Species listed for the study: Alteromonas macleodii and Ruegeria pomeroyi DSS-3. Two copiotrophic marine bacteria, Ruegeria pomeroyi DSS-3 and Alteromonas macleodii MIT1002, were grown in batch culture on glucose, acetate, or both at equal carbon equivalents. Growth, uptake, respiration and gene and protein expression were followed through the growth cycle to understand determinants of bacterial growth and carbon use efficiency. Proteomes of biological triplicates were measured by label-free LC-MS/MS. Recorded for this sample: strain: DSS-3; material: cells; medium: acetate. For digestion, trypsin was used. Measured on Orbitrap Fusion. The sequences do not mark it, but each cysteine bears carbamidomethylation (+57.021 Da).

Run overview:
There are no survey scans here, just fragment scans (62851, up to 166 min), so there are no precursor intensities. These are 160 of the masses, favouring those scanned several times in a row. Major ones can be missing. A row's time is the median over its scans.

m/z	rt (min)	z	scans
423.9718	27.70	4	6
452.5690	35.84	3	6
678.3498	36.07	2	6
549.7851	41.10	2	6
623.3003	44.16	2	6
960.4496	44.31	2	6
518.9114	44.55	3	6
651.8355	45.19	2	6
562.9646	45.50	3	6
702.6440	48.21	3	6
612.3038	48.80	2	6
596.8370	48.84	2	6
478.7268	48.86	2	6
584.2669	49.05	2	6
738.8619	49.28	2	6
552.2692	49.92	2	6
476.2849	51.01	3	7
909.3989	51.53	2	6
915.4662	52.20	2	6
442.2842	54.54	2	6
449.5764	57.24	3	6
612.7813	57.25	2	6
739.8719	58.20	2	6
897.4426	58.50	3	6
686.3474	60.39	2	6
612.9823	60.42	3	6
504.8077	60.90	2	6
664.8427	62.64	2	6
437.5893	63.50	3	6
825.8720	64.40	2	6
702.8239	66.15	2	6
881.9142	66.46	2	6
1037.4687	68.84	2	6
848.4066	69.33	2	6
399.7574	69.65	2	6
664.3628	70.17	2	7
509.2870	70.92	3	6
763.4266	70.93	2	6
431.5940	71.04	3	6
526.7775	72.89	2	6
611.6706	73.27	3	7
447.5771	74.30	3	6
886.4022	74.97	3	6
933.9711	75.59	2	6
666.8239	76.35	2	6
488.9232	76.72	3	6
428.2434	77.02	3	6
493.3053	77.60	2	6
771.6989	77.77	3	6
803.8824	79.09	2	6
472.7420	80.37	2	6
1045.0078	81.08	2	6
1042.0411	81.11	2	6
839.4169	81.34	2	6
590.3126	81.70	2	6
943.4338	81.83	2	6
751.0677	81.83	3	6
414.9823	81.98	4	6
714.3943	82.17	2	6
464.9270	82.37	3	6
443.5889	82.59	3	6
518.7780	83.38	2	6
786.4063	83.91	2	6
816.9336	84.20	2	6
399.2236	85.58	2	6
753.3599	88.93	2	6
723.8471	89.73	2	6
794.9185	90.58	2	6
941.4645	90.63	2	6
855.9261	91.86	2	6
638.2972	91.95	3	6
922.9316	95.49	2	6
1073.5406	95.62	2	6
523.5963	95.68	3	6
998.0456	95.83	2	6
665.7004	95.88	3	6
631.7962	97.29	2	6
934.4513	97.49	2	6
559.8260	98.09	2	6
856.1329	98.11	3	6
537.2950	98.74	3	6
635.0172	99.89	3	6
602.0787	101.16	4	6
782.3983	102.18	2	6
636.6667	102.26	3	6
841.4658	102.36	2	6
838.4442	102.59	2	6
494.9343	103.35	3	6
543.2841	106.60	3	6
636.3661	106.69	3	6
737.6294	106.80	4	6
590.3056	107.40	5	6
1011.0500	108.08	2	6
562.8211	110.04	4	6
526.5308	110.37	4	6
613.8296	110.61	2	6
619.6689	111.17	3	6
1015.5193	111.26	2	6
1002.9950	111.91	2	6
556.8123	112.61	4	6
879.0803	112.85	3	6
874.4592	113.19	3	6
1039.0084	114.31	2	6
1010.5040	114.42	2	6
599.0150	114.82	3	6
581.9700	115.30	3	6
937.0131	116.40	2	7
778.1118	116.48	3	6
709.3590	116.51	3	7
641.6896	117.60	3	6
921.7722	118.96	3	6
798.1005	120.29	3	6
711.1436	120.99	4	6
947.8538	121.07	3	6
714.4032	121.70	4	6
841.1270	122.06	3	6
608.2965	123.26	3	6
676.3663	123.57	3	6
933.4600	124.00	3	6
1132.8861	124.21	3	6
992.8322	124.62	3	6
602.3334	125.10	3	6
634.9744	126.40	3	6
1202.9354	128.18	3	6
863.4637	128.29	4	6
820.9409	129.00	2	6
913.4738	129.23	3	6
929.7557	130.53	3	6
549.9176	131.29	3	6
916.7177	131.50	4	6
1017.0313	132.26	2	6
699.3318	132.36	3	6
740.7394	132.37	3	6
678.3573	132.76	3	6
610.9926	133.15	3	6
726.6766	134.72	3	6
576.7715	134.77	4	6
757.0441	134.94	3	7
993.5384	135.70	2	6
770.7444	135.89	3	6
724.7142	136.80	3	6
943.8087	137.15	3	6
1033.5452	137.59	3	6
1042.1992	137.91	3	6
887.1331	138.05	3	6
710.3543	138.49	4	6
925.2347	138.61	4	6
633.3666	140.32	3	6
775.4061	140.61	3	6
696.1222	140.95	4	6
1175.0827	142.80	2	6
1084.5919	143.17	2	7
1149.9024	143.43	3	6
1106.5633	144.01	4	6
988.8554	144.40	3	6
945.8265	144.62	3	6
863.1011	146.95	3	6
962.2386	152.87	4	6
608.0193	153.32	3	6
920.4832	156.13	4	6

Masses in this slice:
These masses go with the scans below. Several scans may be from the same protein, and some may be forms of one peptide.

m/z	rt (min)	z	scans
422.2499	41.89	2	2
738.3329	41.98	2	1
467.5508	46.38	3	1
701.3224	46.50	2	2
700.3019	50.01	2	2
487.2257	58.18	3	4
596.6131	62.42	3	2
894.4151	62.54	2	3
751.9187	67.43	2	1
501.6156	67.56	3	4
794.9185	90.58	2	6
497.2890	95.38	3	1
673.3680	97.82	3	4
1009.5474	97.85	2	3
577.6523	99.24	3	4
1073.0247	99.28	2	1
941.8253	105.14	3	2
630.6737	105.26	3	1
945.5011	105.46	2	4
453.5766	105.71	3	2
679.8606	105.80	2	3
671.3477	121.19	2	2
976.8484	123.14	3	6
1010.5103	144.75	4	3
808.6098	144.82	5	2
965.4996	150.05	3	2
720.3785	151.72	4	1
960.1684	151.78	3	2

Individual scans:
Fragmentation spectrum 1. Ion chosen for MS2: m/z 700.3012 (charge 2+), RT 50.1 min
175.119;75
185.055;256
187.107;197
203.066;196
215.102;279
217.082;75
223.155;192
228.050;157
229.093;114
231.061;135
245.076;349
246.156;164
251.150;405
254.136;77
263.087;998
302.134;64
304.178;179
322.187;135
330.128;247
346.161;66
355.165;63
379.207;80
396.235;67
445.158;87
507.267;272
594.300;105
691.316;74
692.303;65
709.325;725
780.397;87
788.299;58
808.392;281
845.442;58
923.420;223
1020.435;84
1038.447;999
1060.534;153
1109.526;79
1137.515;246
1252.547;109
Rank 1: HLAGQSDVDDVDE 99%
Source protein: Uncharacterized protein (SPO1319, Q5LTU3)
Fragment assignments: SD-H2O internal 185.055, DV-CO internal 187.107, SD internal 203.066, DV internal 215.102, a(2) 223.155, DD internal 231.061, y(2)-H2O 245.076, b(2) 251.150, y(2) 263.087, SDV internal 302.134, b(3)-H2O 304.178, b(3) 322.187, DVD internal 330.128, b(7)-H2O++ 346.161, b(7)++ 355.165, b(4) 379.207, DVDD internal 445.158, b(5) 507.267, b(6) 594.300, b(7)-H2O 691.316, b(7)-NH3 692.303, b(7) 709.325, a(8) 780.397, y(7)-H2O 788.299, b(8) 808.392, b(9) 923.420, b(10)-H2O 1020.435, b(10) 1038.447, a(11) 1109.526, b(11) 1137.515, b(12) 1252.547

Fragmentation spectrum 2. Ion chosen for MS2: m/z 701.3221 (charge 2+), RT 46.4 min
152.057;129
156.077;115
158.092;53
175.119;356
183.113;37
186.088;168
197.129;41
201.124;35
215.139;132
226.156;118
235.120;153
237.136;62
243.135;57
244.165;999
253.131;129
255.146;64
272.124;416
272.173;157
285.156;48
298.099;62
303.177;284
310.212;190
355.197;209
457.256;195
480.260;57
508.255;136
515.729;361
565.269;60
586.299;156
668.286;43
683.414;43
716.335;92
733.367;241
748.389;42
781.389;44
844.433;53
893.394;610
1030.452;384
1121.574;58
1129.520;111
Rank 1: AAEVHCFEANPR with an M+1 precursor 99%
Source protein: Methyltransferase, FkbM family (SPO2650, Q5LQ46)
Fragment assignments: y(1)-NH3 158.092, y(1) 175.119, AN internal 186.088, VH internal 237.136, y(2)-NH3 255.146, b(3) 272.124, y(2) 272.173, HC internal 298.099, y(4) 457.256, a(5) 480.260, b(5) 508.255, y(8)++ 515.729, y(9)++ 565.269, y(5) 586.299, b(6) 668.286, y(6)-NH3 716.335, y(6) 733.367, y(7) 893.394, y(8) 1030.452, y(9) 1129.520

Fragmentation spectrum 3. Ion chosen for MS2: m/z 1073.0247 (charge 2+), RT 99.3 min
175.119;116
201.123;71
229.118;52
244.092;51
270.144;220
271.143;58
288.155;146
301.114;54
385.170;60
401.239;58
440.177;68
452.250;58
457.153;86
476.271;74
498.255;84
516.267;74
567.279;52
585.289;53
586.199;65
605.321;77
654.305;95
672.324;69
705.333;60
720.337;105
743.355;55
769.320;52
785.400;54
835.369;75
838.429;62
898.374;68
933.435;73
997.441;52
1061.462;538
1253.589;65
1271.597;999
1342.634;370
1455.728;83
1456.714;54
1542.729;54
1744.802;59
Rank 1: SSILDSSLAPLPEDDETVEK 99%
Source protein: Methyltransferase, FkbM family (SPO2650, Q5LQ46)
Fragment assignments: SI internal 201.123, LD internal 229.118, b(3)-H2O 270.144, b(3) 288.155, b(4) 401.239, PEDD internal 457.153, y(4) 476.271, b(5)-H2O 498.255, b(5) 516.267, b(6)-H2O 585.289, PEDDE internal 586.199, y(5) 605.321, b(7)-H2O 672.324, y(6) 720.337, b(8)-H2O 785.400, y(7) 835.369, y(9) 1061.462, y(11)-H2O 1253.589, y(11) 1271.597, y(12) 1342.634, y(13) 1455.728, y(14) 1542.729, y(16) 1744.802

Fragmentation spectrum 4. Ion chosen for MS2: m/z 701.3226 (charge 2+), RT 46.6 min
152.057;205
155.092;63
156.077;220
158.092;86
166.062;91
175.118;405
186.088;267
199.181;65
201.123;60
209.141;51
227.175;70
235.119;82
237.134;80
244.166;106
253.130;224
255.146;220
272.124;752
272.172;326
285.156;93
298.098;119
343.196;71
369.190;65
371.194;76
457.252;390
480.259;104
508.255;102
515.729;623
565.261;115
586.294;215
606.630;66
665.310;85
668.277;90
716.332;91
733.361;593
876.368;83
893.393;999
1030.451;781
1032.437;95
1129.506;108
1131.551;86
Rank 1: AAEVHCFEANPR with an M+1 precursor 99%
Source protein: Methyltransferase, FkbM family (SPO2650, Q5LQ46)
Fragment assignments: y(1)-NH3 158.092, y(1) 175.118, AN internal 186.088, VH-CO internal 209.141, VH internal 237.134, y(2)-NH3 255.146, b(3) 272.124, y(2) 272.172, HC internal 298.098, a(4) 343.196, y(3)-NH3 369.190, b(4) 371.194, y(4) 457.252, a(5) 480.259, b(5) 508.255, y(8)++ 515.729, y(9)++ 565.261, y(5) 586.294, y(11)++ 665.310, b(6) 668.277, y(6)-NH3 716.332, y(6) 733.361, y(7)-NH3 876.368, y(7) 893.393, y(8) 1030.451, y(9) 1129.506

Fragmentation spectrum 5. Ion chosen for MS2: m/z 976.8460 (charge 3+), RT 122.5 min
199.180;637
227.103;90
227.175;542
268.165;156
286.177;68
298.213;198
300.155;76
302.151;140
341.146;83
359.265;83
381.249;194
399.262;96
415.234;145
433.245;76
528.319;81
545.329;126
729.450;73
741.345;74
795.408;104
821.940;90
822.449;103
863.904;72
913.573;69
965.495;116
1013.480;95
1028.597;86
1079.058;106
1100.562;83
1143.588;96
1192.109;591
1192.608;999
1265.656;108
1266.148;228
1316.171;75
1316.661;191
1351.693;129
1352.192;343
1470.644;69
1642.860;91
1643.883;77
Rank 1: IIATFPENLTADQRQSDDLAALGELVK 99%
Source protein: Isocitrate dehydrogenase [NADP] (icd, Q5LKR6)
Fragment assignments: a(2) 199.180, PE internal 227.103, b(2) 227.175, IAT-H2O internal 268.165, IAT internal 286.177, b(3) 298.213, DLA internal 300.155, PEN internal 341.146, y(3) 359.265, b(4)-H2O 381.249, b(4) 399.262, IATF internal 433.245, b(5)-H2O 528.319, y(5) 545.329, y(7) 729.450, y(15)++ 821.940, y(15)++ M+1 822.449, y(9) 913.573, y(18)++ 965.495, y(10) 1028.597, y(20)++ 1079.058, y(21)++ 1143.588, y(22)++ 1192.109, b(22)++ 1192.608, y(24)++ 1316.171, y(24)++ M+1 1316.661, y(25)++ 1351.693, y(25)++ M+1 1352.192

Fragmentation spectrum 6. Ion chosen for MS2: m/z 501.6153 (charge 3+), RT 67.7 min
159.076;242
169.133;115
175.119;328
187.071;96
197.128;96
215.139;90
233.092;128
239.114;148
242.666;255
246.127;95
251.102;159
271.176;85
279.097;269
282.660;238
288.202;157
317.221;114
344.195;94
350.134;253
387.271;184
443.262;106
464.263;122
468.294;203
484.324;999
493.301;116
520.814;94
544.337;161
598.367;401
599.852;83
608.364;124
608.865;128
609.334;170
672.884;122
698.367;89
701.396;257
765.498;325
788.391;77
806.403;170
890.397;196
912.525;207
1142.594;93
Rank 1: YDAIKGSAVNPVLR 99%
Source protein: Isocitrate dehydrogenase [NADP] (icd, Q5LKR6)
Fragment assignments: SA internal 159.076, PV-CO internal 169.133, y(1) 175.119, DA internal 187.071, PV internal 197.128, y(4)++ 242.666, a(2) 251.102, y(2)-NH3 271.176, b(2) 279.097, y(2) 288.202, KGSA internal 344.195, b(3) 350.134, y(3) 387.271, y(4) 484.324, y(10)++ 520.814, y(5) 598.367, b(8)-H2O 788.391, b(8) 806.403, y(9) 912.525

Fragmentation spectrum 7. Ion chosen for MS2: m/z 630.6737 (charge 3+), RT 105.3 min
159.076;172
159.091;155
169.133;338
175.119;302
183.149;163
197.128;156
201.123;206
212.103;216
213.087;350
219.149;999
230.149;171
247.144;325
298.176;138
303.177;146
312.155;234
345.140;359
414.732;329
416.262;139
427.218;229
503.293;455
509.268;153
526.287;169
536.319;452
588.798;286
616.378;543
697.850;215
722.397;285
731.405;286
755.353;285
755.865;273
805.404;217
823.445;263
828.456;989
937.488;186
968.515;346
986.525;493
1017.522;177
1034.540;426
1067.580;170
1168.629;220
Rank 1: FVSAADITVGTPDISLAGR 90%
Source protein: Isocitrate dehydrogenase [NADP] (icd, Q5LKR6)
Fragment assignments: SA internal 159.076, y(1) 175.119, TV internal 201.123, PD internal 213.087, a(2) 219.149, b(2) 247.144, y(3) 303.177, SAAD internal 345.140, y(8)++ 414.732, y(4) 416.262, TPDI internal 427.218, y(5) 503.293, PDISL internal 526.287, y(6) 616.378, y(7) 731.405, b(8) 805.404, y(8) 828.456, y(10)-H2O 968.515, y(10) 986.525, y(11)-H2O 1067.580, y(12)-H2O 1168.629

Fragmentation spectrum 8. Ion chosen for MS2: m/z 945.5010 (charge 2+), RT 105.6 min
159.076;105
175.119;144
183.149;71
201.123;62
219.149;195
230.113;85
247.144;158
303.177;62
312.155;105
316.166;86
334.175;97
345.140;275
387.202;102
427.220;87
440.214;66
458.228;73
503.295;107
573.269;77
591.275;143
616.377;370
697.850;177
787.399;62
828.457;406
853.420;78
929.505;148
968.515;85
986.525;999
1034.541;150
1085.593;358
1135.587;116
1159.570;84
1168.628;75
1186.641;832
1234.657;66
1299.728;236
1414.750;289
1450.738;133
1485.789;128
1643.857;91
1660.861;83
The same neutral mass as scan 7, at another charge and at about the same time. Recurring here: that scan's b(2), y(1), y(3), y(5), y(6), y(8) and y(10).
Rank 1: FVSAADITVGTPDISLAGR 99%
Source protein: Isocitrate dehydrogenase [NADP] (icd, Q5LKR6)
Fragment assignments: SA internal 159.076, y(1) 175.119, TV internal 201.123, a(2) 219.149, SAA internal 230.113, b(2) 247.144, y(3) 303.177, b(3)-H2O 316.166, b(3) 334.175, SAAD internal 345.140, b(4)-H2O 387.202, TPDI internal 427.220, y(5) 503.295, b(6)-H2O 573.269, b(6) 591.275, y(6) 616.377, b(8)-H2O 787.399, y(8) 828.457, y(9) 929.505, y(10)-H2O 968.515, y(10) 986.525, y(11) 1085.593, y(12)-H2O 1168.628, y(12) 1186.641, y(13) 1299.728, y(14) 1414.750, y(15) 1485.789, y(17) 1643.857

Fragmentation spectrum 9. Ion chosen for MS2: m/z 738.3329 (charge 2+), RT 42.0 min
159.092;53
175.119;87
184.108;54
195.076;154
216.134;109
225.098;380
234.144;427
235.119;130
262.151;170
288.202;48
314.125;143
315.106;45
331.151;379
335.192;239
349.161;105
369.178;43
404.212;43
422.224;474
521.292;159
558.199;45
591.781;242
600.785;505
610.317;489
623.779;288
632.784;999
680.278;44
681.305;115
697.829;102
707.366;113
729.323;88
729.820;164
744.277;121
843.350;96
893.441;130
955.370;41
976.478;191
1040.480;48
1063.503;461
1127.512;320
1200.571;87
Rank 1: NPHSM[+15.9949]GEWVSTSK 99%
Source protein: Isocitrate dehydrogenase [NADP] (icd, Q5LKR6)
Fragment assignments: imm W 159.092, a(2) 184.108, b(2)-NH3 195.076, y(2)-H2O 216.134, HS internal 225.098, y(2) 234.144, PH internal 235.119, b(3)-H2O 331.151, y(3) 335.192, b(3) 349.161, y(4)-H2O 404.212, y(4) 422.224, y(5) 521.292, y(11)-CH4SO++ 600.785, y(11)-H2O++ 623.779, y(11)++ 632.784, y(12)++ 681.305, y(6) 707.366, p-H2O++ 729.323, p-NH3++ 729.820, y(8) 893.441, b(8) 955.370, y(9)-CH4SO 976.478, y(10)-CH4SO 1063.503

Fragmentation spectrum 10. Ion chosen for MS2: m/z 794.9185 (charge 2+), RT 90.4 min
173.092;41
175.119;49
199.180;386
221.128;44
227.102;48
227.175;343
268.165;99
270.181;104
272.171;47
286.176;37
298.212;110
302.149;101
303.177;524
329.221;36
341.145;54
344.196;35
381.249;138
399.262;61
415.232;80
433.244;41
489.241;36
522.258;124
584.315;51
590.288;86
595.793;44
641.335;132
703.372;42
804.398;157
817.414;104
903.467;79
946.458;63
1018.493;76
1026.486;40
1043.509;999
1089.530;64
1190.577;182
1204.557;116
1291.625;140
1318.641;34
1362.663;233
Compared with scan 5, the neutral mass is about 1339.69 Da lighter. The peaks in common include that scan's b(2), b(3) and b(4). Moved by the same mass, divided by the ion's charge: that scan's y(22)++ to 522.258 (y(9)++ here).
Rank 1: IIATFPENLTADQR 99%
Source protein: Isocitrate dehydrogenase [NADP] (icd, Q5LKR6)
Fragment assignments: AT internal 173.092, y(1) 175.119, a(2) 199.180, PE internal 227.102, b(2) 227.175, IAT-H2O internal 268.165, IAT internal 286.176, b(3) 298.212, y(2) 303.177, PEN internal 341.145, b(4)-H2O 381.249, b(4) 399.262, IATF internal 433.244, y(4) 489.241, y(9)++ 522.258, y(5) 590.288, y(10)++ 595.793, y(6) 703.372, y(7) 817.414, y(8) 946.458, y(9)-NH3 1026.486, y(9) 1043.509, y(10) 1190.577, y(11) 1291.625, y(12) 1362.663

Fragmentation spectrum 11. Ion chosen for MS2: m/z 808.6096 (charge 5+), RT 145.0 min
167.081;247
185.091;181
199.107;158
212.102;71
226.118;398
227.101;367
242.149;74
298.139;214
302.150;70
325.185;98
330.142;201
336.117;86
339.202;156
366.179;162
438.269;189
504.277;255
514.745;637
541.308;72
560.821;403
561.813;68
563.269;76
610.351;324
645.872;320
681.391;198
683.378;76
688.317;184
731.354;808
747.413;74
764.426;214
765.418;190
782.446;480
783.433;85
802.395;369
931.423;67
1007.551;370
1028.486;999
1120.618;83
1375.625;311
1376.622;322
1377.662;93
Rank 1: LPNISASVPQLVAAIEELQNQGYDIPSYPEAPATDAEK 90%
Source protein: Isocitrate dehydrogenase [NADP] (icd, Q5LKR6)
Fragment assignments: PS-H2O internal 167.081, PS internal 185.091, PE-CO internal 199.107, PN internal 212.102, PQ internal 226.118, PE internal 227.101, QL internal 242.149, PEA internal 298.139, b(3) 325.185, GYD internal 336.117, PQL internal 339.202, y(7)++ 366.179, b(4) 438.269, y(10)++ 514.745, y(5) 563.269, b(7) 683.378, y(13)++ 688.317, y(7) 731.354, b(8)-H2O 764.426, b(8)-NH3 765.418, b(8) 782.446, y(8) 802.395, y(9) 931.423, b(10) 1007.551, y(10) 1028.486, b(11) 1120.618, y(13) 1375.625, y(13) M+1 1376.622

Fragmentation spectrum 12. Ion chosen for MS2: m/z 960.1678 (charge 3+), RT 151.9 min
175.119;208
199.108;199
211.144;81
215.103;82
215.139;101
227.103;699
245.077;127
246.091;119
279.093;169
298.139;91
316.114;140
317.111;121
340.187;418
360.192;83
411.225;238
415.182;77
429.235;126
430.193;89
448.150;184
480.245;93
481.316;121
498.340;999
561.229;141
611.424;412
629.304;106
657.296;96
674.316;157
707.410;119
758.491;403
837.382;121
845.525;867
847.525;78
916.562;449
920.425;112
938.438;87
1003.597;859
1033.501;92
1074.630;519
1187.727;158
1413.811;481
Rank 1: MNSDILYTIVDEAPELASASFLPIIR 99%
Source protein: Isocitrate dehydrogenase [NADP] (icd, Q5LKR6)
Fragment assignments: y(1) 175.119, PE-CO internal 199.108, LP internal 211.144, VD internal 215.103, TI internal 215.139, PE internal 227.103, DE internal 245.077, b(2) 246.091, EAP internal 298.139, DEA internal 316.114, NSD internal 317.111, PEL internal 340.187, APEL internal 411.225, VDEA internal 415.182, SDIL internal 429.235, NSDI internal 430.193, b(4) 448.150, y(4)-NH3 481.316, y(4) 498.340, b(5) 561.229, y(5) 611.424, b(6)-NH3 657.296, b(6) 674.316, y(13)++ 707.410, y(6) 758.491, b(7) 837.382, y(7) 845.525, y(8) 916.562, b(8)-H2O 920.425, b(8) 938.438, y(9) 1003.597, b(9)-H2O 1033.501, y(10) 1074.630, y(13) 1413.811

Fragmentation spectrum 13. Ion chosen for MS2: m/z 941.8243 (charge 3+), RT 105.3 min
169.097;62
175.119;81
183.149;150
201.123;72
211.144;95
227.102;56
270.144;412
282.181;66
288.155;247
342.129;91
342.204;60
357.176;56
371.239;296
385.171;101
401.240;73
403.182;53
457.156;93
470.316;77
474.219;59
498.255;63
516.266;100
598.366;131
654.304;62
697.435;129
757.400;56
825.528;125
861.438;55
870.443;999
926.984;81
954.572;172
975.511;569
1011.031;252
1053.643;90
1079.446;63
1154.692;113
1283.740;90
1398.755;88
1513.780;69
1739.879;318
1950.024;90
Relative to scan 3, this peptide measures about 678.42 Da heavier. The peaks in common include that scan's b(3), b(4) and b(5). Shifted by that mass: scan 3's y(4) to 1154.692 (y(10) here), y(5) to 1283.740 (y(11) here), y(6) to 1398.755 (y(12) here), y(7) to 1513.780 (y(13) here), y(9) to 1739.879 (y(15) here).
Rank 1: SSILDSSLAPLPEDDETVEKVQVPVR 99%
Source protein: Methyltransferase, FkbM family (SPO2650, Q5LQ46)
Fragment assignments: AP internal 169.097, y(1) 175.119, PL-CO internal 183.149, SI internal 201.123, PL internal 211.144, PE internal 227.102, b(3)-H2O 270.144, LAP internal 282.181, b(3) 288.155, PED internal 342.129, ILD internal 342.204, y(3) 371.239, b(4) 401.240, LDSS internal 403.182, PEDD internal 457.156, b(5)-H2O 498.255, b(5) 516.266, y(5) 598.366, y(6) 697.435, y(13)++ 757.400, y(7) 825.528, y(15)-H2O++ 861.438, y(15)++ 870.443, y(16)++ 926.984, y(8) 954.572, y(17)++ 975.511, y(18)++ 1011.031, y(9) 1053.643, y(10) 1154.692, y(11) 1283.740, y(12) 1398.755, y(13) 1513.780, y(15) 1739.879, y(17) 1950.024

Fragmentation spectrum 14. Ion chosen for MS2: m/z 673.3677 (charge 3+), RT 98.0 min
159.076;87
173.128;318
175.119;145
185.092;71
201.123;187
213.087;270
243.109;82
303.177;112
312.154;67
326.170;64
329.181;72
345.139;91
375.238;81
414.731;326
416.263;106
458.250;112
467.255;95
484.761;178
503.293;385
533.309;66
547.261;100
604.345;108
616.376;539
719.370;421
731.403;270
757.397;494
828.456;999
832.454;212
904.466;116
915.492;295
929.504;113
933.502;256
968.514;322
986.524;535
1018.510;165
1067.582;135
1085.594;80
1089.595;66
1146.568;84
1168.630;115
Relative to scan 7, this peptide measures about 128.08 Da heavier. The peaks in common include that scan's y(3), y(4), y(5), y(6), y(7), y(8), y(8)++ and y(10). Moved by the same mass: scan 7's b(8) to 933.502 (b(9) here).
Rank 1: KFVSAADITVGTPDISLAGR 99%
Source protein: Isocitrate dehydrogenase [NADP] (icd, Q5LKR6)
Fragment assignments: SA internal 159.076, TV-CO internal 173.128, y(1) 175.119, PD-CO internal 185.092, TV internal 201.123, PD internal 213.087, y(3) 303.177, PDI internal 326.170, VSAA internal 329.181, SAAD internal 345.139, b(3) 375.238, y(8)++ 414.731, y(4) 416.263, b(9)-H2O++ 458.250, b(9)++ 467.255, y(10)-H2O++ 484.761, y(5) 503.293, b(5) 533.309, b(6) 604.345, y(6) 616.376, b(7) 719.370, y(7) 731.403, y(8) 828.456, b(8) 832.454, b(9)-H2O 915.492, y(9) 929.504, b(9) 933.502, y(10)-H2O 968.514, y(10) 986.524, y(11)-H2O 1067.582, y(11) 1085.594, b(11) 1089.595, y(12)-H2O 1168.630

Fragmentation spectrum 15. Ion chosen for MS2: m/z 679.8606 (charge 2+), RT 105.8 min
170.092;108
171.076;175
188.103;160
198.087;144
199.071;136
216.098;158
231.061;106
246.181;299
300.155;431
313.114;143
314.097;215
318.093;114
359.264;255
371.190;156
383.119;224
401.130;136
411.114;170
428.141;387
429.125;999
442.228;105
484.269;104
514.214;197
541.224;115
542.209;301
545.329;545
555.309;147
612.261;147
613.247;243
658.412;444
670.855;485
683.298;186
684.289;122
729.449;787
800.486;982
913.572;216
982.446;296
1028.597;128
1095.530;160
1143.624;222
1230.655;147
Relative to scan 5, the neutral mass is about 1569.81 Da lighter. The peaks in common include scan 5's y(3), y(5), y(7), y(9) and y(10).
Rank 1: QSDDLAALGELVK 99%
Source protein: Isocitrate dehydrogenase [NADP] (icd, Q5LKR6)
Fragment assignments: a(2) 188.103, b(2)-H2O 198.087, b(2)-NH3 199.071, b(2) 216.098, DD internal 231.061, y(2) 246.181, DLA internal 300.155, b(3)-H2O 313.114, b(3)-NH3 314.097, SDD internal 318.093, y(3) 359.264, DLAA internal 371.190, b(4)-H2O 428.141, b(4)-NH3 429.125, b(5)-H2O 541.224, b(5)-NH3 542.209, y(5) 545.329, b(6)-H2O 612.261, b(6)-NH3 613.247, y(6) 658.412, p-H2O++ 670.855, b(7)-H2O 683.298, b(7)-NH3 684.289, y(7) 729.449, y(8) 800.486, y(9) 913.572, b(10)-H2O 982.446, y(10) 1028.597, b(11)-H2O 1095.530, y(11) 1143.624, y(12) 1230.655

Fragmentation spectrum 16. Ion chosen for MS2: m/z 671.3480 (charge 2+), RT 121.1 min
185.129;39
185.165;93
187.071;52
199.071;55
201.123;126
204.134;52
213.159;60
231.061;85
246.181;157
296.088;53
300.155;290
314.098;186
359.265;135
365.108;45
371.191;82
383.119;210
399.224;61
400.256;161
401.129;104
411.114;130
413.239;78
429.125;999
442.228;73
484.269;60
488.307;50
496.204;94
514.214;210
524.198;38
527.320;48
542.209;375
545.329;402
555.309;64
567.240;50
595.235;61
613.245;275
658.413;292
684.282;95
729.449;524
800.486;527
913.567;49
Compared with scan 15, this peptide measures about 17.03 Da lighter. Shared peaks include scan 15's y(2), y(3), y(5), y(6), y(7), y(8) and y(9). Shifted by that mass: scan 15's b(2) to 199.071.
Rank 1: [-17.0265]-QSDDLAALGELVK 99%
Source protein: Isocitrate dehydrogenase [NADP] (icd, Q5LKR6)
Fragment assignments: LA internal 185.129, LV-CO internal 185.165, GE internal 187.071, b(2) 199.071, LV internal 213.159, DD internal 231.061, y(2) 246.181, b(3)-H2O 296.088, DLA internal 300.155, b(3) 314.098, y(3) 359.265, DLAA internal 371.191, GELV internal 399.224, a(4) 401.129, b(4)-H2O 411.114, LGEL internal 413.239, b(4) 429.125, y(4) 488.307, a(5) 514.214, b(5)-H2O 524.198, y(5)-H2O 527.320, b(5) 542.209, y(5) 545.329, b(6)-H2O 595.235, b(6) 613.245, y(6) 658.413, b(7) 684.282, y(7) 729.449, y(8) 800.486, y(9) 913.567

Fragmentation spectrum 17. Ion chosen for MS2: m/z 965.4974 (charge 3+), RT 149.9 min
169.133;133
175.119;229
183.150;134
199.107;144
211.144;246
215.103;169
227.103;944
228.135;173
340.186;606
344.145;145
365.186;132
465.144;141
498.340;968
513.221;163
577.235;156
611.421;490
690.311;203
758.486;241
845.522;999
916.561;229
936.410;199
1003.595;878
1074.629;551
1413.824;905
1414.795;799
Compared with scan 12, the neutral mass is about 15.99 Da heavier. Recurring here: that scan's y(4), y(5), y(6), y(7), y(8), y(9), y(10) and y(13). Shifted by that mass: that scan's b(6) to 690.311.
Rank 1: M[+15.9949]NSDILYTIVDEAPELASASFLPIIR 90%
Source protein: Isocitrate dehydrogenase [NADP] (icd, Q5LKR6)
Fragment assignments: y(1) 175.119, LP-CO internal 183.150, PE-CO internal 199.107, LP internal 211.144, VD internal 215.103, PE internal 227.103, PEL internal 340.186, VDE internal 344.145, y(4) 498.340, b(5) 577.235, y(5) 611.421, b(6) 690.311, y(6) 758.486, y(7) 845.522, y(8) 916.561, b(8)-H2O 936.410, y(9) 1003.595, y(10) 1074.629, y(13) 1413.824

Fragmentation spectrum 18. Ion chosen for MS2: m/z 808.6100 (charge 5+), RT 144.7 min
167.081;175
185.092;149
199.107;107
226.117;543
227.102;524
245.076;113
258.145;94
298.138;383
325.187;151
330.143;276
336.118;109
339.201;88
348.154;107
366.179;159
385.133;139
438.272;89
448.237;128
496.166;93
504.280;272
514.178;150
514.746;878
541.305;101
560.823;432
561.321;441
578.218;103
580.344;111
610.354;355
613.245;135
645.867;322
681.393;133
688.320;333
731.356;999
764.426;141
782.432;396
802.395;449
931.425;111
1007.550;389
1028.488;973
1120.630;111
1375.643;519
Same precursor as scan 11 and at about the same time. Recurring here: scan 11's y(7), y(7)++, y(8), y(9), y(10), y(10)++, y(13) and y(13)++.
Rank 1: LPNISASVPQLVAAIEELQNQGYDIPSYPEAPATDAEK 90%
Source protein: Isocitrate dehydrogenase [NADP] (icd, Q5LKR6)
Fragment assignments: PS-H2O internal 167.081, PS internal 185.092, PE-CO internal 199.107, PQ internal 226.117, PE internal 227.102, y(2)-H2O 258.145, PEA internal 298.138, b(3) 325.187, PSY-H2O internal 330.143, GYD internal 336.118, PQL internal 339.201, PSY internal 348.154, y(7)++ 366.179, b(4) 438.272, y(10)++ 514.746, PQLVAA internal 580.344, y(13)++ 688.320, y(7) 731.356, b(8)-H2O 764.426, b(8) 782.432, y(8) 802.395, y(9) 931.425, b(10) 1007.550, y(10) 1028.488, b(11) 1120.630, y(13) 1375.643

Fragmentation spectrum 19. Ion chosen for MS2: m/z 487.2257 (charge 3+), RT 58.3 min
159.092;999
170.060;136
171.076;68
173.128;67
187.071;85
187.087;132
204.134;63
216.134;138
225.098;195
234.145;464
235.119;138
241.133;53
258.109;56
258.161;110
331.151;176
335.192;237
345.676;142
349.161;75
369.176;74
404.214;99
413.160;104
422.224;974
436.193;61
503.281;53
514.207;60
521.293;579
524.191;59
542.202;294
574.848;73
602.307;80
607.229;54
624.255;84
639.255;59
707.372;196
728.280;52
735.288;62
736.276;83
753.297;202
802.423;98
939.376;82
Relative to scan 9, the neutral mass is about 16.00 Da lighter. Recurring here: that scan's b(3), y(2), y(3), y(4), y(5) and y(6). Moved by the same mass: that scan's b(8) to 939.376.
Rank 1: NPHSMGEWVSTSK 99%
Source protein: Isocitrate dehydrogenase [NADP] (icd, Q5LKR6)
Fragment assignments: GE internal 187.071, y(2)-H2O 216.134, HS internal 225.098, y(2) 234.145, PH internal 235.119, b(3)-H2O 331.151, y(3) 335.192, y(6)-NH3++ 345.676, b(3) 349.161, y(4)-H2O 404.214, HSMG internal 413.160, y(4) 422.224, b(4) 436.193, y(5)-H2O 503.281, y(5) 521.293, b(6)-NH3 607.229, b(6) 624.255, PHSMGE internal 639.255, y(6) 707.372, b(7)-H2O 735.288, b(7)-NH3 736.276, b(7) 753.297, b(8) 939.376

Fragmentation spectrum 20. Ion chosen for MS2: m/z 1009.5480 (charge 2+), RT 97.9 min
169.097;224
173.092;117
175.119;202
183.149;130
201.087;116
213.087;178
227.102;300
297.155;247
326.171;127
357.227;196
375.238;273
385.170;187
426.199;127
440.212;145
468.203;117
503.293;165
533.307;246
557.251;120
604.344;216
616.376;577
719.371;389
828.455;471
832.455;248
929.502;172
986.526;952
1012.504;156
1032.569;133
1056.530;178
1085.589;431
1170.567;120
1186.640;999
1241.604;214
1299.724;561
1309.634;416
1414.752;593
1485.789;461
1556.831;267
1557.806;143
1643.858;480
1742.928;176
Same neutral mass as scan 14, at another charge and at about the same time. Recurring here: that scan's b(8), y(1), y(5), y(6), y(8), y(9), y(10) and y(11).
Rank 1: KFVSAADITVGTPDISLAGR 99%
Source protein: Isocitrate dehydrogenase [NADP] (icd, Q5LKR6)
Fragment assignments: y(1) 175.119, PD internal 213.087, PDI internal 326.171, b(3)-H2O 357.227, b(3) 375.238, y(5) 503.293, b(5) 533.307, b(6) 604.344, y(6) 616.376, b(7) 719.371, y(8) 828.455, b(8) 832.455, y(9) 929.502, y(10) 986.526, b(10) 1032.569, y(11) 1085.589, y(12) 1186.640, y(13) 1299.724, y(14) 1414.752, y(15) 1485.789, y(16) 1556.831, y(17) 1643.858, y(18) 1742.928

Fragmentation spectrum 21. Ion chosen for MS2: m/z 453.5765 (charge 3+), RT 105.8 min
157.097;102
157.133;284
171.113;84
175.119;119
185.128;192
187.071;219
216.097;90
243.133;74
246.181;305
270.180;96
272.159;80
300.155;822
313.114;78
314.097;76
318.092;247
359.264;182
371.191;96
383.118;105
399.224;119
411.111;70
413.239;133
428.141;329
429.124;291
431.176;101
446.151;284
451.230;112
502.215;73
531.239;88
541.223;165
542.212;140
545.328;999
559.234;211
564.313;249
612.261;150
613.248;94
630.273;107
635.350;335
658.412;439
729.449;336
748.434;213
The same neutral mass as scan 15, at another charge and at about the same time. Shared peaks include scan 15's b(2), y(2), y(3), y(5), y(6) and y(7).
Rank 1: QSDDLAALGELVK 99%
Source protein: Isocitrate dehydrogenase [NADP] (icd, Q5LKR6)
Fragment assignments: LA-CO internal 157.133, LG internal 171.113, LA internal 185.128, GE internal 187.071, b(2) 216.097, EL internal 243.133, y(2) 246.181, DLA internal 300.155, b(3)-H2O 313.114, b(3)-NH3 314.097, SDD internal 318.092, y(3) 359.264, DLAA internal 371.191, GELV internal 399.224, LGEL internal 413.239, b(4)-H2O 428.141, b(4)-NH3 429.124, SDDL internal 431.176, b(4) 446.151, a(5) 531.239, b(5)-H2O 541.223, b(5)-NH3 542.212, y(5) 545.328, b(5) 559.234, b(6)-H2O 612.261, b(6)-NH3 613.248, b(6) 630.273, y(6) 658.412, y(7) 729.449
Likely also present: GVLALFER (2+, m/z 452.77): b(2) 157.097, y(1) 175.119, b(3) 270.180, y(3) 451.230, y(4) 564.313, y(5) 635.350, y(6) 748.434

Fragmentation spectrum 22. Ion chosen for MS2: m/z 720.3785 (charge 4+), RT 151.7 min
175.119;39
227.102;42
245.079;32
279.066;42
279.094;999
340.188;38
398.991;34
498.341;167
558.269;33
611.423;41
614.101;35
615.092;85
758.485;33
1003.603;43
The same neutral mass as scan 12, at another charge and at about the same time. The peaks in common include that scan's y(1), y(4), y(5), y(6) and y(9).
Rank 1: MNSDILYTIVDEAPELASASFLPIIR 60%
Source protein: Isocitrate dehydrogenase [NADP] (icd, Q5LKR6), if the peptide is right
Fragment assignments: y(1) 175.119, y(4) 498.341, y(5) 611.423, y(6) 758.485, y(9) 1003.603

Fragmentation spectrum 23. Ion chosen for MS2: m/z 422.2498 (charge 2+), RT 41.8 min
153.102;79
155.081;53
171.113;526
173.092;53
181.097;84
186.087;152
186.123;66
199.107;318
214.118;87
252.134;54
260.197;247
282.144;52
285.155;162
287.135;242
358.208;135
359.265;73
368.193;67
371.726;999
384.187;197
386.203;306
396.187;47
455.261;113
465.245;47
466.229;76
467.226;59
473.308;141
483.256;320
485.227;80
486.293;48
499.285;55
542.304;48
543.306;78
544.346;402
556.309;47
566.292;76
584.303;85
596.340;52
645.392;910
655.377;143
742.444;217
Rank 1: TPTANVIK 99%
Source protein: Isocitrate dehydrogenase [NADP] (icd, Q5LKR6)
Fragment assignments: TA-H2O internal 155.081, a(2) 171.113, TA internal 173.092, b(2)-H2O 181.097, AN internal 186.087, NV-CO internal 186.123, b(2) 199.107, NV internal 214.118, y(2) 260.197, b(3)-H2O 282.144, ANV internal 285.155, TAN internal 287.135, y(3) 359.265, y(7)++ 371.726, PTAN internal 384.187, TANV internal 386.203, b(5)-H2O 467.226, y(4) 473.308, PTANV internal 483.256, y(5) 544.346, a(6) 556.309, b(6)-H2O 566.292, b(6) 584.303, PTANVI internal 596.340, y(6) 645.392, y(7) 742.444

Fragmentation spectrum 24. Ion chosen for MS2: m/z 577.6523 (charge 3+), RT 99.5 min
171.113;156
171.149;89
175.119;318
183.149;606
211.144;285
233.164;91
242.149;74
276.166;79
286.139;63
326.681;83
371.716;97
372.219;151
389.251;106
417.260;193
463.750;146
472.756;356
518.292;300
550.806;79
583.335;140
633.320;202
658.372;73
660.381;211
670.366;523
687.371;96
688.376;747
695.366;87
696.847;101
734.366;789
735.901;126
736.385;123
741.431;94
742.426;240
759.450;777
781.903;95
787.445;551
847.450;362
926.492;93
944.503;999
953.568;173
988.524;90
Rank 1: unknown

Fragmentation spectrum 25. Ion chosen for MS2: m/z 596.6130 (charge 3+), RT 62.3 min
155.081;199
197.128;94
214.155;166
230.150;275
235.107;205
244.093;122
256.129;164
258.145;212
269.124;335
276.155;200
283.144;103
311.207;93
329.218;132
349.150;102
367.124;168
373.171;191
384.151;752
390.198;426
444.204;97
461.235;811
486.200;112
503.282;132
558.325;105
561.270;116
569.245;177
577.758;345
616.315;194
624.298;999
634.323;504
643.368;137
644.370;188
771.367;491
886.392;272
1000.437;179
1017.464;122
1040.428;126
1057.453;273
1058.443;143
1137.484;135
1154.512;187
Rank 1: TKVSSMPGNDFYANEK 99%
Source protein: Isocitrate dehydrogenase [NADP] (icd, Q5LKR6)
Fragment assignments: PG internal 155.081, b(2) 230.150, YA internal 235.107, NE internal 244.093, y(2)-H2O 258.145, PGN internal 269.124, y(2) 276.155, b(3)-H2O 311.207, b(3) 329.218, YAN internal 349.150, y(3)-NH3 373.171, PGND internal 384.151, y(3) 390.198, y(4)-NH3 444.204, y(4) 461.235, b(5) 503.282, y(10)-NH3++ 569.245, y(10)++ 577.758, b(6)-H2O 616.315, y(5) 624.298, b(6) 634.323, y(6) 771.367, y(7) 886.392, y(8) 1000.437, b(10) 1017.464, y(9)-NH3 1040.428, y(9) 1057.453, y(10)-NH3 1137.484, y(10) 1154.512

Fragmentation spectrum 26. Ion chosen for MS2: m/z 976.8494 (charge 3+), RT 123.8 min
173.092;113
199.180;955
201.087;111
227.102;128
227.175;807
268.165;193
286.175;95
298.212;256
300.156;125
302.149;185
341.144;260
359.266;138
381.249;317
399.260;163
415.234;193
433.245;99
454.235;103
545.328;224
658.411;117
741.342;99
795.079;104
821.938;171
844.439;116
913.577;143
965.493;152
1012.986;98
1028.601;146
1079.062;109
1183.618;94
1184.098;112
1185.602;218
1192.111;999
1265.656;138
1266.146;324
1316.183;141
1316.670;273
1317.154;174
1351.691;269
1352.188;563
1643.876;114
Same precursor as scan 5. The peaks in common include that scan's y(9), y(10), y(15)++, y(18)++, y(20)++, y(22)++, y(24)++ and y(25)++.
Rank 1: IIATFPENLTADQRQSDDLAALGELVK 90%
Source protein: Isocitrate dehydrogenase [NADP] (icd, Q5LKR6)
Fragment assignments: AT internal 173.092, a(2) 199.180, PE internal 227.102, b(2) 227.175, IAT-H2O internal 268.165, IAT internal 286.175, b(3) 298.212, DLA internal 300.156, PEN internal 341.144, y(3) 359.266, b(4)-H2O 381.249, b(4) 399.260, IATF internal 433.245, y(5) 545.328, y(6) 658.411, y(15)++ 821.938, y(9) 913.577, y(18)++ 965.493, y(10) 1028.601, y(20)++ 1079.062, b(22)-H2O++ 1183.618, b(22)-NH3++ 1184.098, y(22)++ 1192.111, y(23)++ 1265.656, y(24)++ 1316.183, y(25)++ 1351.691, y(25)++ M+1 1352.188

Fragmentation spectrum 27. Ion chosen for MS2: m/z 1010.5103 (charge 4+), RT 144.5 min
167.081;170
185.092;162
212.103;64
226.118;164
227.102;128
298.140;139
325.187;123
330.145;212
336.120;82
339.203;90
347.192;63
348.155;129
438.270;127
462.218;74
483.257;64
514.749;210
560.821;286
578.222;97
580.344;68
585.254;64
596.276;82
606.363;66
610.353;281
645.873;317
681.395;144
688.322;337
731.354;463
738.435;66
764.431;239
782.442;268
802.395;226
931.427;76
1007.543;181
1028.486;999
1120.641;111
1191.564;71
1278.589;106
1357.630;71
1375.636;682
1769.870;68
The same neutral mass as scan 11, at another charge and at about the same time. Shared peaks include that scan's b(11), y(7), y(8), y(9), y(10), y(10)++, y(13) and y(13)++.
Rank 1: LPNISASVPQLVAAIEELQNQGYDIPSYPEAPATDAEK 90%
Source protein: Isocitrate dehydrogenase [NADP] (icd, Q5LKR6)
Fragment assignments: PS-H2O internal 167.081, PS internal 185.092, PN internal 212.103, PQ internal 226.118, PE internal 227.102, PEA internal 298.140, b(3) 325.187, PSY-H2O internal 330.145, GYD internal 336.120, PQL internal 339.203, y(3) 347.192, PSY internal 348.155, b(4) 438.270, y(4) 462.218, PNISA internal 483.257, y(10)++ 514.749, PQLVAA internal 580.344, PATDAE internal 585.254, y(11)++ 596.276, y(13)++ 688.322, y(7) 731.354, b(8)-H2O 764.431, b(8) 782.442, y(8) 802.395, y(9) 931.427, b(10) 1007.543, y(10) 1028.486, b(11) 1120.641, y(11) 1191.564, y(12) 1278.589, y(13)-H2O 1357.630, y(13) 1375.636

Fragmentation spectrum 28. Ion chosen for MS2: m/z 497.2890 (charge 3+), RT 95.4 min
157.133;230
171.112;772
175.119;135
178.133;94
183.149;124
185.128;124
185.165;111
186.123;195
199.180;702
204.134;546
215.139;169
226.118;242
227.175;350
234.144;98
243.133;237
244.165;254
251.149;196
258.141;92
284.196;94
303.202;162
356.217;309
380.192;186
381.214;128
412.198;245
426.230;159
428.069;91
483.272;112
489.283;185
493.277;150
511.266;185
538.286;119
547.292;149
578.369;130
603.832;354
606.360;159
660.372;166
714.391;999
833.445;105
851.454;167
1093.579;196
Rank 1: AVLIELHPQWVGK 99%
Source protein: Methyltransferase, FkbM family (SPO2650, Q5LQ46)
Fragment assignments: b(2) 171.112, y(2)-H2O 186.123, LI-CO internal 199.180, y(2) 204.134, IE-CO internal 215.139, PQ internal 226.118, LI internal 227.175, IE internal 243.133, LH internal 251.149, b(3) 284.196, y(3) 303.202, LIE internal 356.217, ELH internal 380.192, PQW internal 412.198, y(7)++ 426.230, y(4) 489.283, IELH internal 493.277, PQWV internal 511.266, y(9)-H2O++ 538.286, y(9)++ 547.292, y(10)++ 603.832, y(11)++ 660.372, y(6) 714.391, y(7) 851.454, y(9) 1093.579

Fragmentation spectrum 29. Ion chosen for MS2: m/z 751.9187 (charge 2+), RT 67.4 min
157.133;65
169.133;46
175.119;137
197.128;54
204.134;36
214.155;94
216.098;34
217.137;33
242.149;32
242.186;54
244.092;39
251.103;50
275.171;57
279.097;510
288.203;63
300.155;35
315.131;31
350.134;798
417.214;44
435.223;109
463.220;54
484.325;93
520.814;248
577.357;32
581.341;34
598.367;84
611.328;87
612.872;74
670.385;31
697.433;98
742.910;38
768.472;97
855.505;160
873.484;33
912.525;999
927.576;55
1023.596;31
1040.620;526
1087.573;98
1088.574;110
Same neutral mass as scan 6, at another charge and at about the same time. Shared peaks include that scan's b(2), b(3), y(1), y(2), y(4), y(5), y(9) and y(10)++.
Rank 1: YDAIKGSAVNPVLR 99%
Source protein: Isocitrate dehydrogenase [NADP] (icd, Q5LKR6)
Fragment assignments: PV-CO internal 169.133, y(1) 175.119, PV internal 197.128, GSA internal 216.098, IK internal 242.186, a(2) 251.103, b(2) 279.097, y(2) 288.203, DAI internal 300.155, b(3) 350.134, a(4) 435.223, b(4) 463.220, y(4) 484.325, y(10)++ 520.814, y(11)++ 577.357, y(5)-NH3 581.341, y(5) 598.367, y(12)++ 612.872, y(13)++ 670.385, y(6) 697.433, p-H2O++ 742.910, y(7) 768.472, y(8) 855.505, y(9) 912.525, y(10)-NH3 1023.596, y(10) 1040.620

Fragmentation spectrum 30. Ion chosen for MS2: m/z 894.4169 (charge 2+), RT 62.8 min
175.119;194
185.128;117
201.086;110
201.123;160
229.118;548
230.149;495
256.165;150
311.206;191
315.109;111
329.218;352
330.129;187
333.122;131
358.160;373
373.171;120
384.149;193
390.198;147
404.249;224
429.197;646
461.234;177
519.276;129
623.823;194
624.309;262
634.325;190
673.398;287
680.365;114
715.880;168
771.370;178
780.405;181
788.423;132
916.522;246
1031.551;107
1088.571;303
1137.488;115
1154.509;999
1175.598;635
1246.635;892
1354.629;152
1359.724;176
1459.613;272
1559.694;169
Same neutral mass as scan 25, in a different charge state. Recurring here: that scan's b(2), b(3), b(6), y(3), y(4), y(6) and y(10).
Rank 1: TKVSSMPGNDFYANEK 90%
Source protein: Isocitrate dehydrogenase [NADP] (icd, Q5LKR6)
Fragment assignments: b(2) 230.149, b(3)-H2O 311.206, b(3) 329.218, y(3)-NH3 373.171, PGND internal 384.149, y(3) 390.198, y(4) 461.234, b(6) 634.325, y(6) 771.370, y(10)-NH3 1137.488, y(10) 1154.509, y(13) 1459.613

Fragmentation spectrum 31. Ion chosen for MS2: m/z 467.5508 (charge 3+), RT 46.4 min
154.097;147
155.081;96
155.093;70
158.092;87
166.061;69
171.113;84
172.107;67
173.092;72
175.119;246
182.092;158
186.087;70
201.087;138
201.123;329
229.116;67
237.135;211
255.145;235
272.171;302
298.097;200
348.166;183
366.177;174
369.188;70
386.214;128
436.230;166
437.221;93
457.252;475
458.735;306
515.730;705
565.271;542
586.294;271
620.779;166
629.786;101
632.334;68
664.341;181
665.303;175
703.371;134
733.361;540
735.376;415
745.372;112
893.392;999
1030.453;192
Rank 1: AAEVHCFEANPR 99%
Source protein: Methyltransferase, FkbM family (SPO2650, Q5LQ46)
Fragment assignments: y(1)-NH3 158.092, AE-CO internal 173.092, y(1) 175.119, AN internal 186.087, AE internal 201.087, EV-CO internal 201.123, EV internal 229.116, VH internal 237.135, y(2)-NH3 255.145, y(2) 272.171, HC internal 298.097, EVH-H2O internal 348.166, EVH internal 366.177, y(3)-NH3 369.188, y(3) 386.214, y(4) 457.252, y(8)++ 515.730, y(5) 586.294, y(10)-H2O++ 620.779, y(10)++ 629.786, y(11)++ 665.303, y(6) 733.361, y(7) 893.392, y(8) 1030.453

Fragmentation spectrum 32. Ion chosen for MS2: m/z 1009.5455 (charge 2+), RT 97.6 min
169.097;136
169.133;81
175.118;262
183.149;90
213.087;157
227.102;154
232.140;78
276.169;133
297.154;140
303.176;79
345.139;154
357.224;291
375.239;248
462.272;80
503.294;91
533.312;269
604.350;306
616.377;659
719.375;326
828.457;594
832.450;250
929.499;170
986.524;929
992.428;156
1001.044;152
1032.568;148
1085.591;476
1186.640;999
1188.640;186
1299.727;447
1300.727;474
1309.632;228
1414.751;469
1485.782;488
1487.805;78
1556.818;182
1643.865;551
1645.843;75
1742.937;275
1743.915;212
Same neutral mass as scan 14, in a different charge state and at about the same time. The peaks in common include that scan's y(1), y(3), y(5), y(6), y(8), y(9), y(10) and y(11).
Rank 1: KFVSAADITVGTPDISLAGR 98%
Source protein: Isocitrate dehydrogenase [NADP] (icd, Q5LKR6)
Fragment assignments: y(1) 175.118, PD internal 213.087, y(2) 232.140, b(2) 276.169, y(3) 303.176, SAAD internal 345.139, b(3)-H2O 357.224, b(3) 375.239, b(4) 462.272, y(5) 503.294, b(5) 533.312, b(6) 604.350, y(6) 616.377, b(7) 719.375, y(8) 828.457, b(8) 832.450, y(9) 929.499, y(10) 986.524, p-NH3++ 1001.044, b(10) 1032.568, y(11) 1085.591, y(12) 1186.640, y(13) 1299.727, y(13) M+1 1300.727, y(14) 1414.751, y(15) 1485.782, y(16) 1556.818, y(17) 1643.865, y(18) 1742.937

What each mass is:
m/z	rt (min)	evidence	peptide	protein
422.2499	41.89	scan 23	TPTANVIK	icd
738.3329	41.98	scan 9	NPHSM[+15.9949]GEWVSTSK	icd
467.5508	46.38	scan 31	AAEVHCFEANPR	Methyltransferase, FkbM family (Q5LQ46)
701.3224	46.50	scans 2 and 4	AAEVHCFEANPR with an M+1 precursor	Methyltransferase, FkbM family (Q5LQ46)
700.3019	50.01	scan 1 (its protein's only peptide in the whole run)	HLAGQSDVDDVDE	Uncharacterized protein (Q5LTU3) (rests on one peptide)
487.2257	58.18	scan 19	NPHSMGEWVSTSK	icd
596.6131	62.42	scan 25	TKVSSMPGNDFYANEK	icd
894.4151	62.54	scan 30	TKVSSMPGNDFYANEK	icd
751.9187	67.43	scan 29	YDAIKGSAVNPVLR	icd
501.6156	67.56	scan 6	YDAIKGSAVNPVLR	icd
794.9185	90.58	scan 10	IIATFPENLTADQR	icd
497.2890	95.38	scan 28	AVLIELHPQWVGK	Methyltransferase, FkbM family (Q5LQ46)
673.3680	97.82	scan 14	KFVSAADITVGTPDISLAGR	icd
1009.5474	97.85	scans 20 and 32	KFVSAADITVGTPDISLAGR	icd
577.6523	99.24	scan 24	unassigned	-
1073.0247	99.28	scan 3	SSILDSSLAPLPEDDETVEK	Methyltransferase, FkbM family (Q5LQ46)
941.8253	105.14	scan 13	SSILDSSLAPLPEDDETVEKVQVPVR	Methyltransferase, FkbM family (Q5LQ46)
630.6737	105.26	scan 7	FVSAADITVGTPDISLAGR	icd
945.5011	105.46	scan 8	FVSAADITVGTPDISLAGR	icd
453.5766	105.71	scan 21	QSDDLAALGELVK	icd
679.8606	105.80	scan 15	QSDDLAALGELVK	icd
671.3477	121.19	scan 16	[-17.0265]-QSDDLAALGELVK	icd
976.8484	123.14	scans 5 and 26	IIATFPENLTADQRQSDDLAALGELVK	icd
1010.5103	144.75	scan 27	LPNISASVPQLVAAIEELQNQGYDIPSYPEAPATDAEK	icd
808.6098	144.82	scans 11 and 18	LPNISASVPQLVAAIEELQNQGYDIPSYPEAPATDAEK	icd
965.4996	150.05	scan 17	M[+15.9949]NSDILYTIVDEAPELASASFLPIIR	icd
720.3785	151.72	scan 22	MNSDILYTIVDEAPELASASFLPIIR (uncertain)	icd, if the peptide is right
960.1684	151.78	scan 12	MNSDILYTIVDEAPELASASFLPIIR	icd

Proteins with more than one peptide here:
- Scans 2, 3, 4, 13, 28 and 31: 4 peptides of Methyltransferase, FkbM family (SPO2650, Q5LQ46). These scans cover residues 78-89, 126-151 and 187-199 of its 232 residues.
- Scans 5, 6, 7, 8, 9, 10, 11, 12, 14, 15, 16, 17, 18, 19, 20, 21, 23, 25, 26, 27, 29, 30 and 32: 11 peptides of Isocitrate dehydrogenase [NADP] (icd, Q5LKR6). These scans cover residues 5-123, 129-142 and 161-189 of its 737 residues. Scan 22 may belong here too.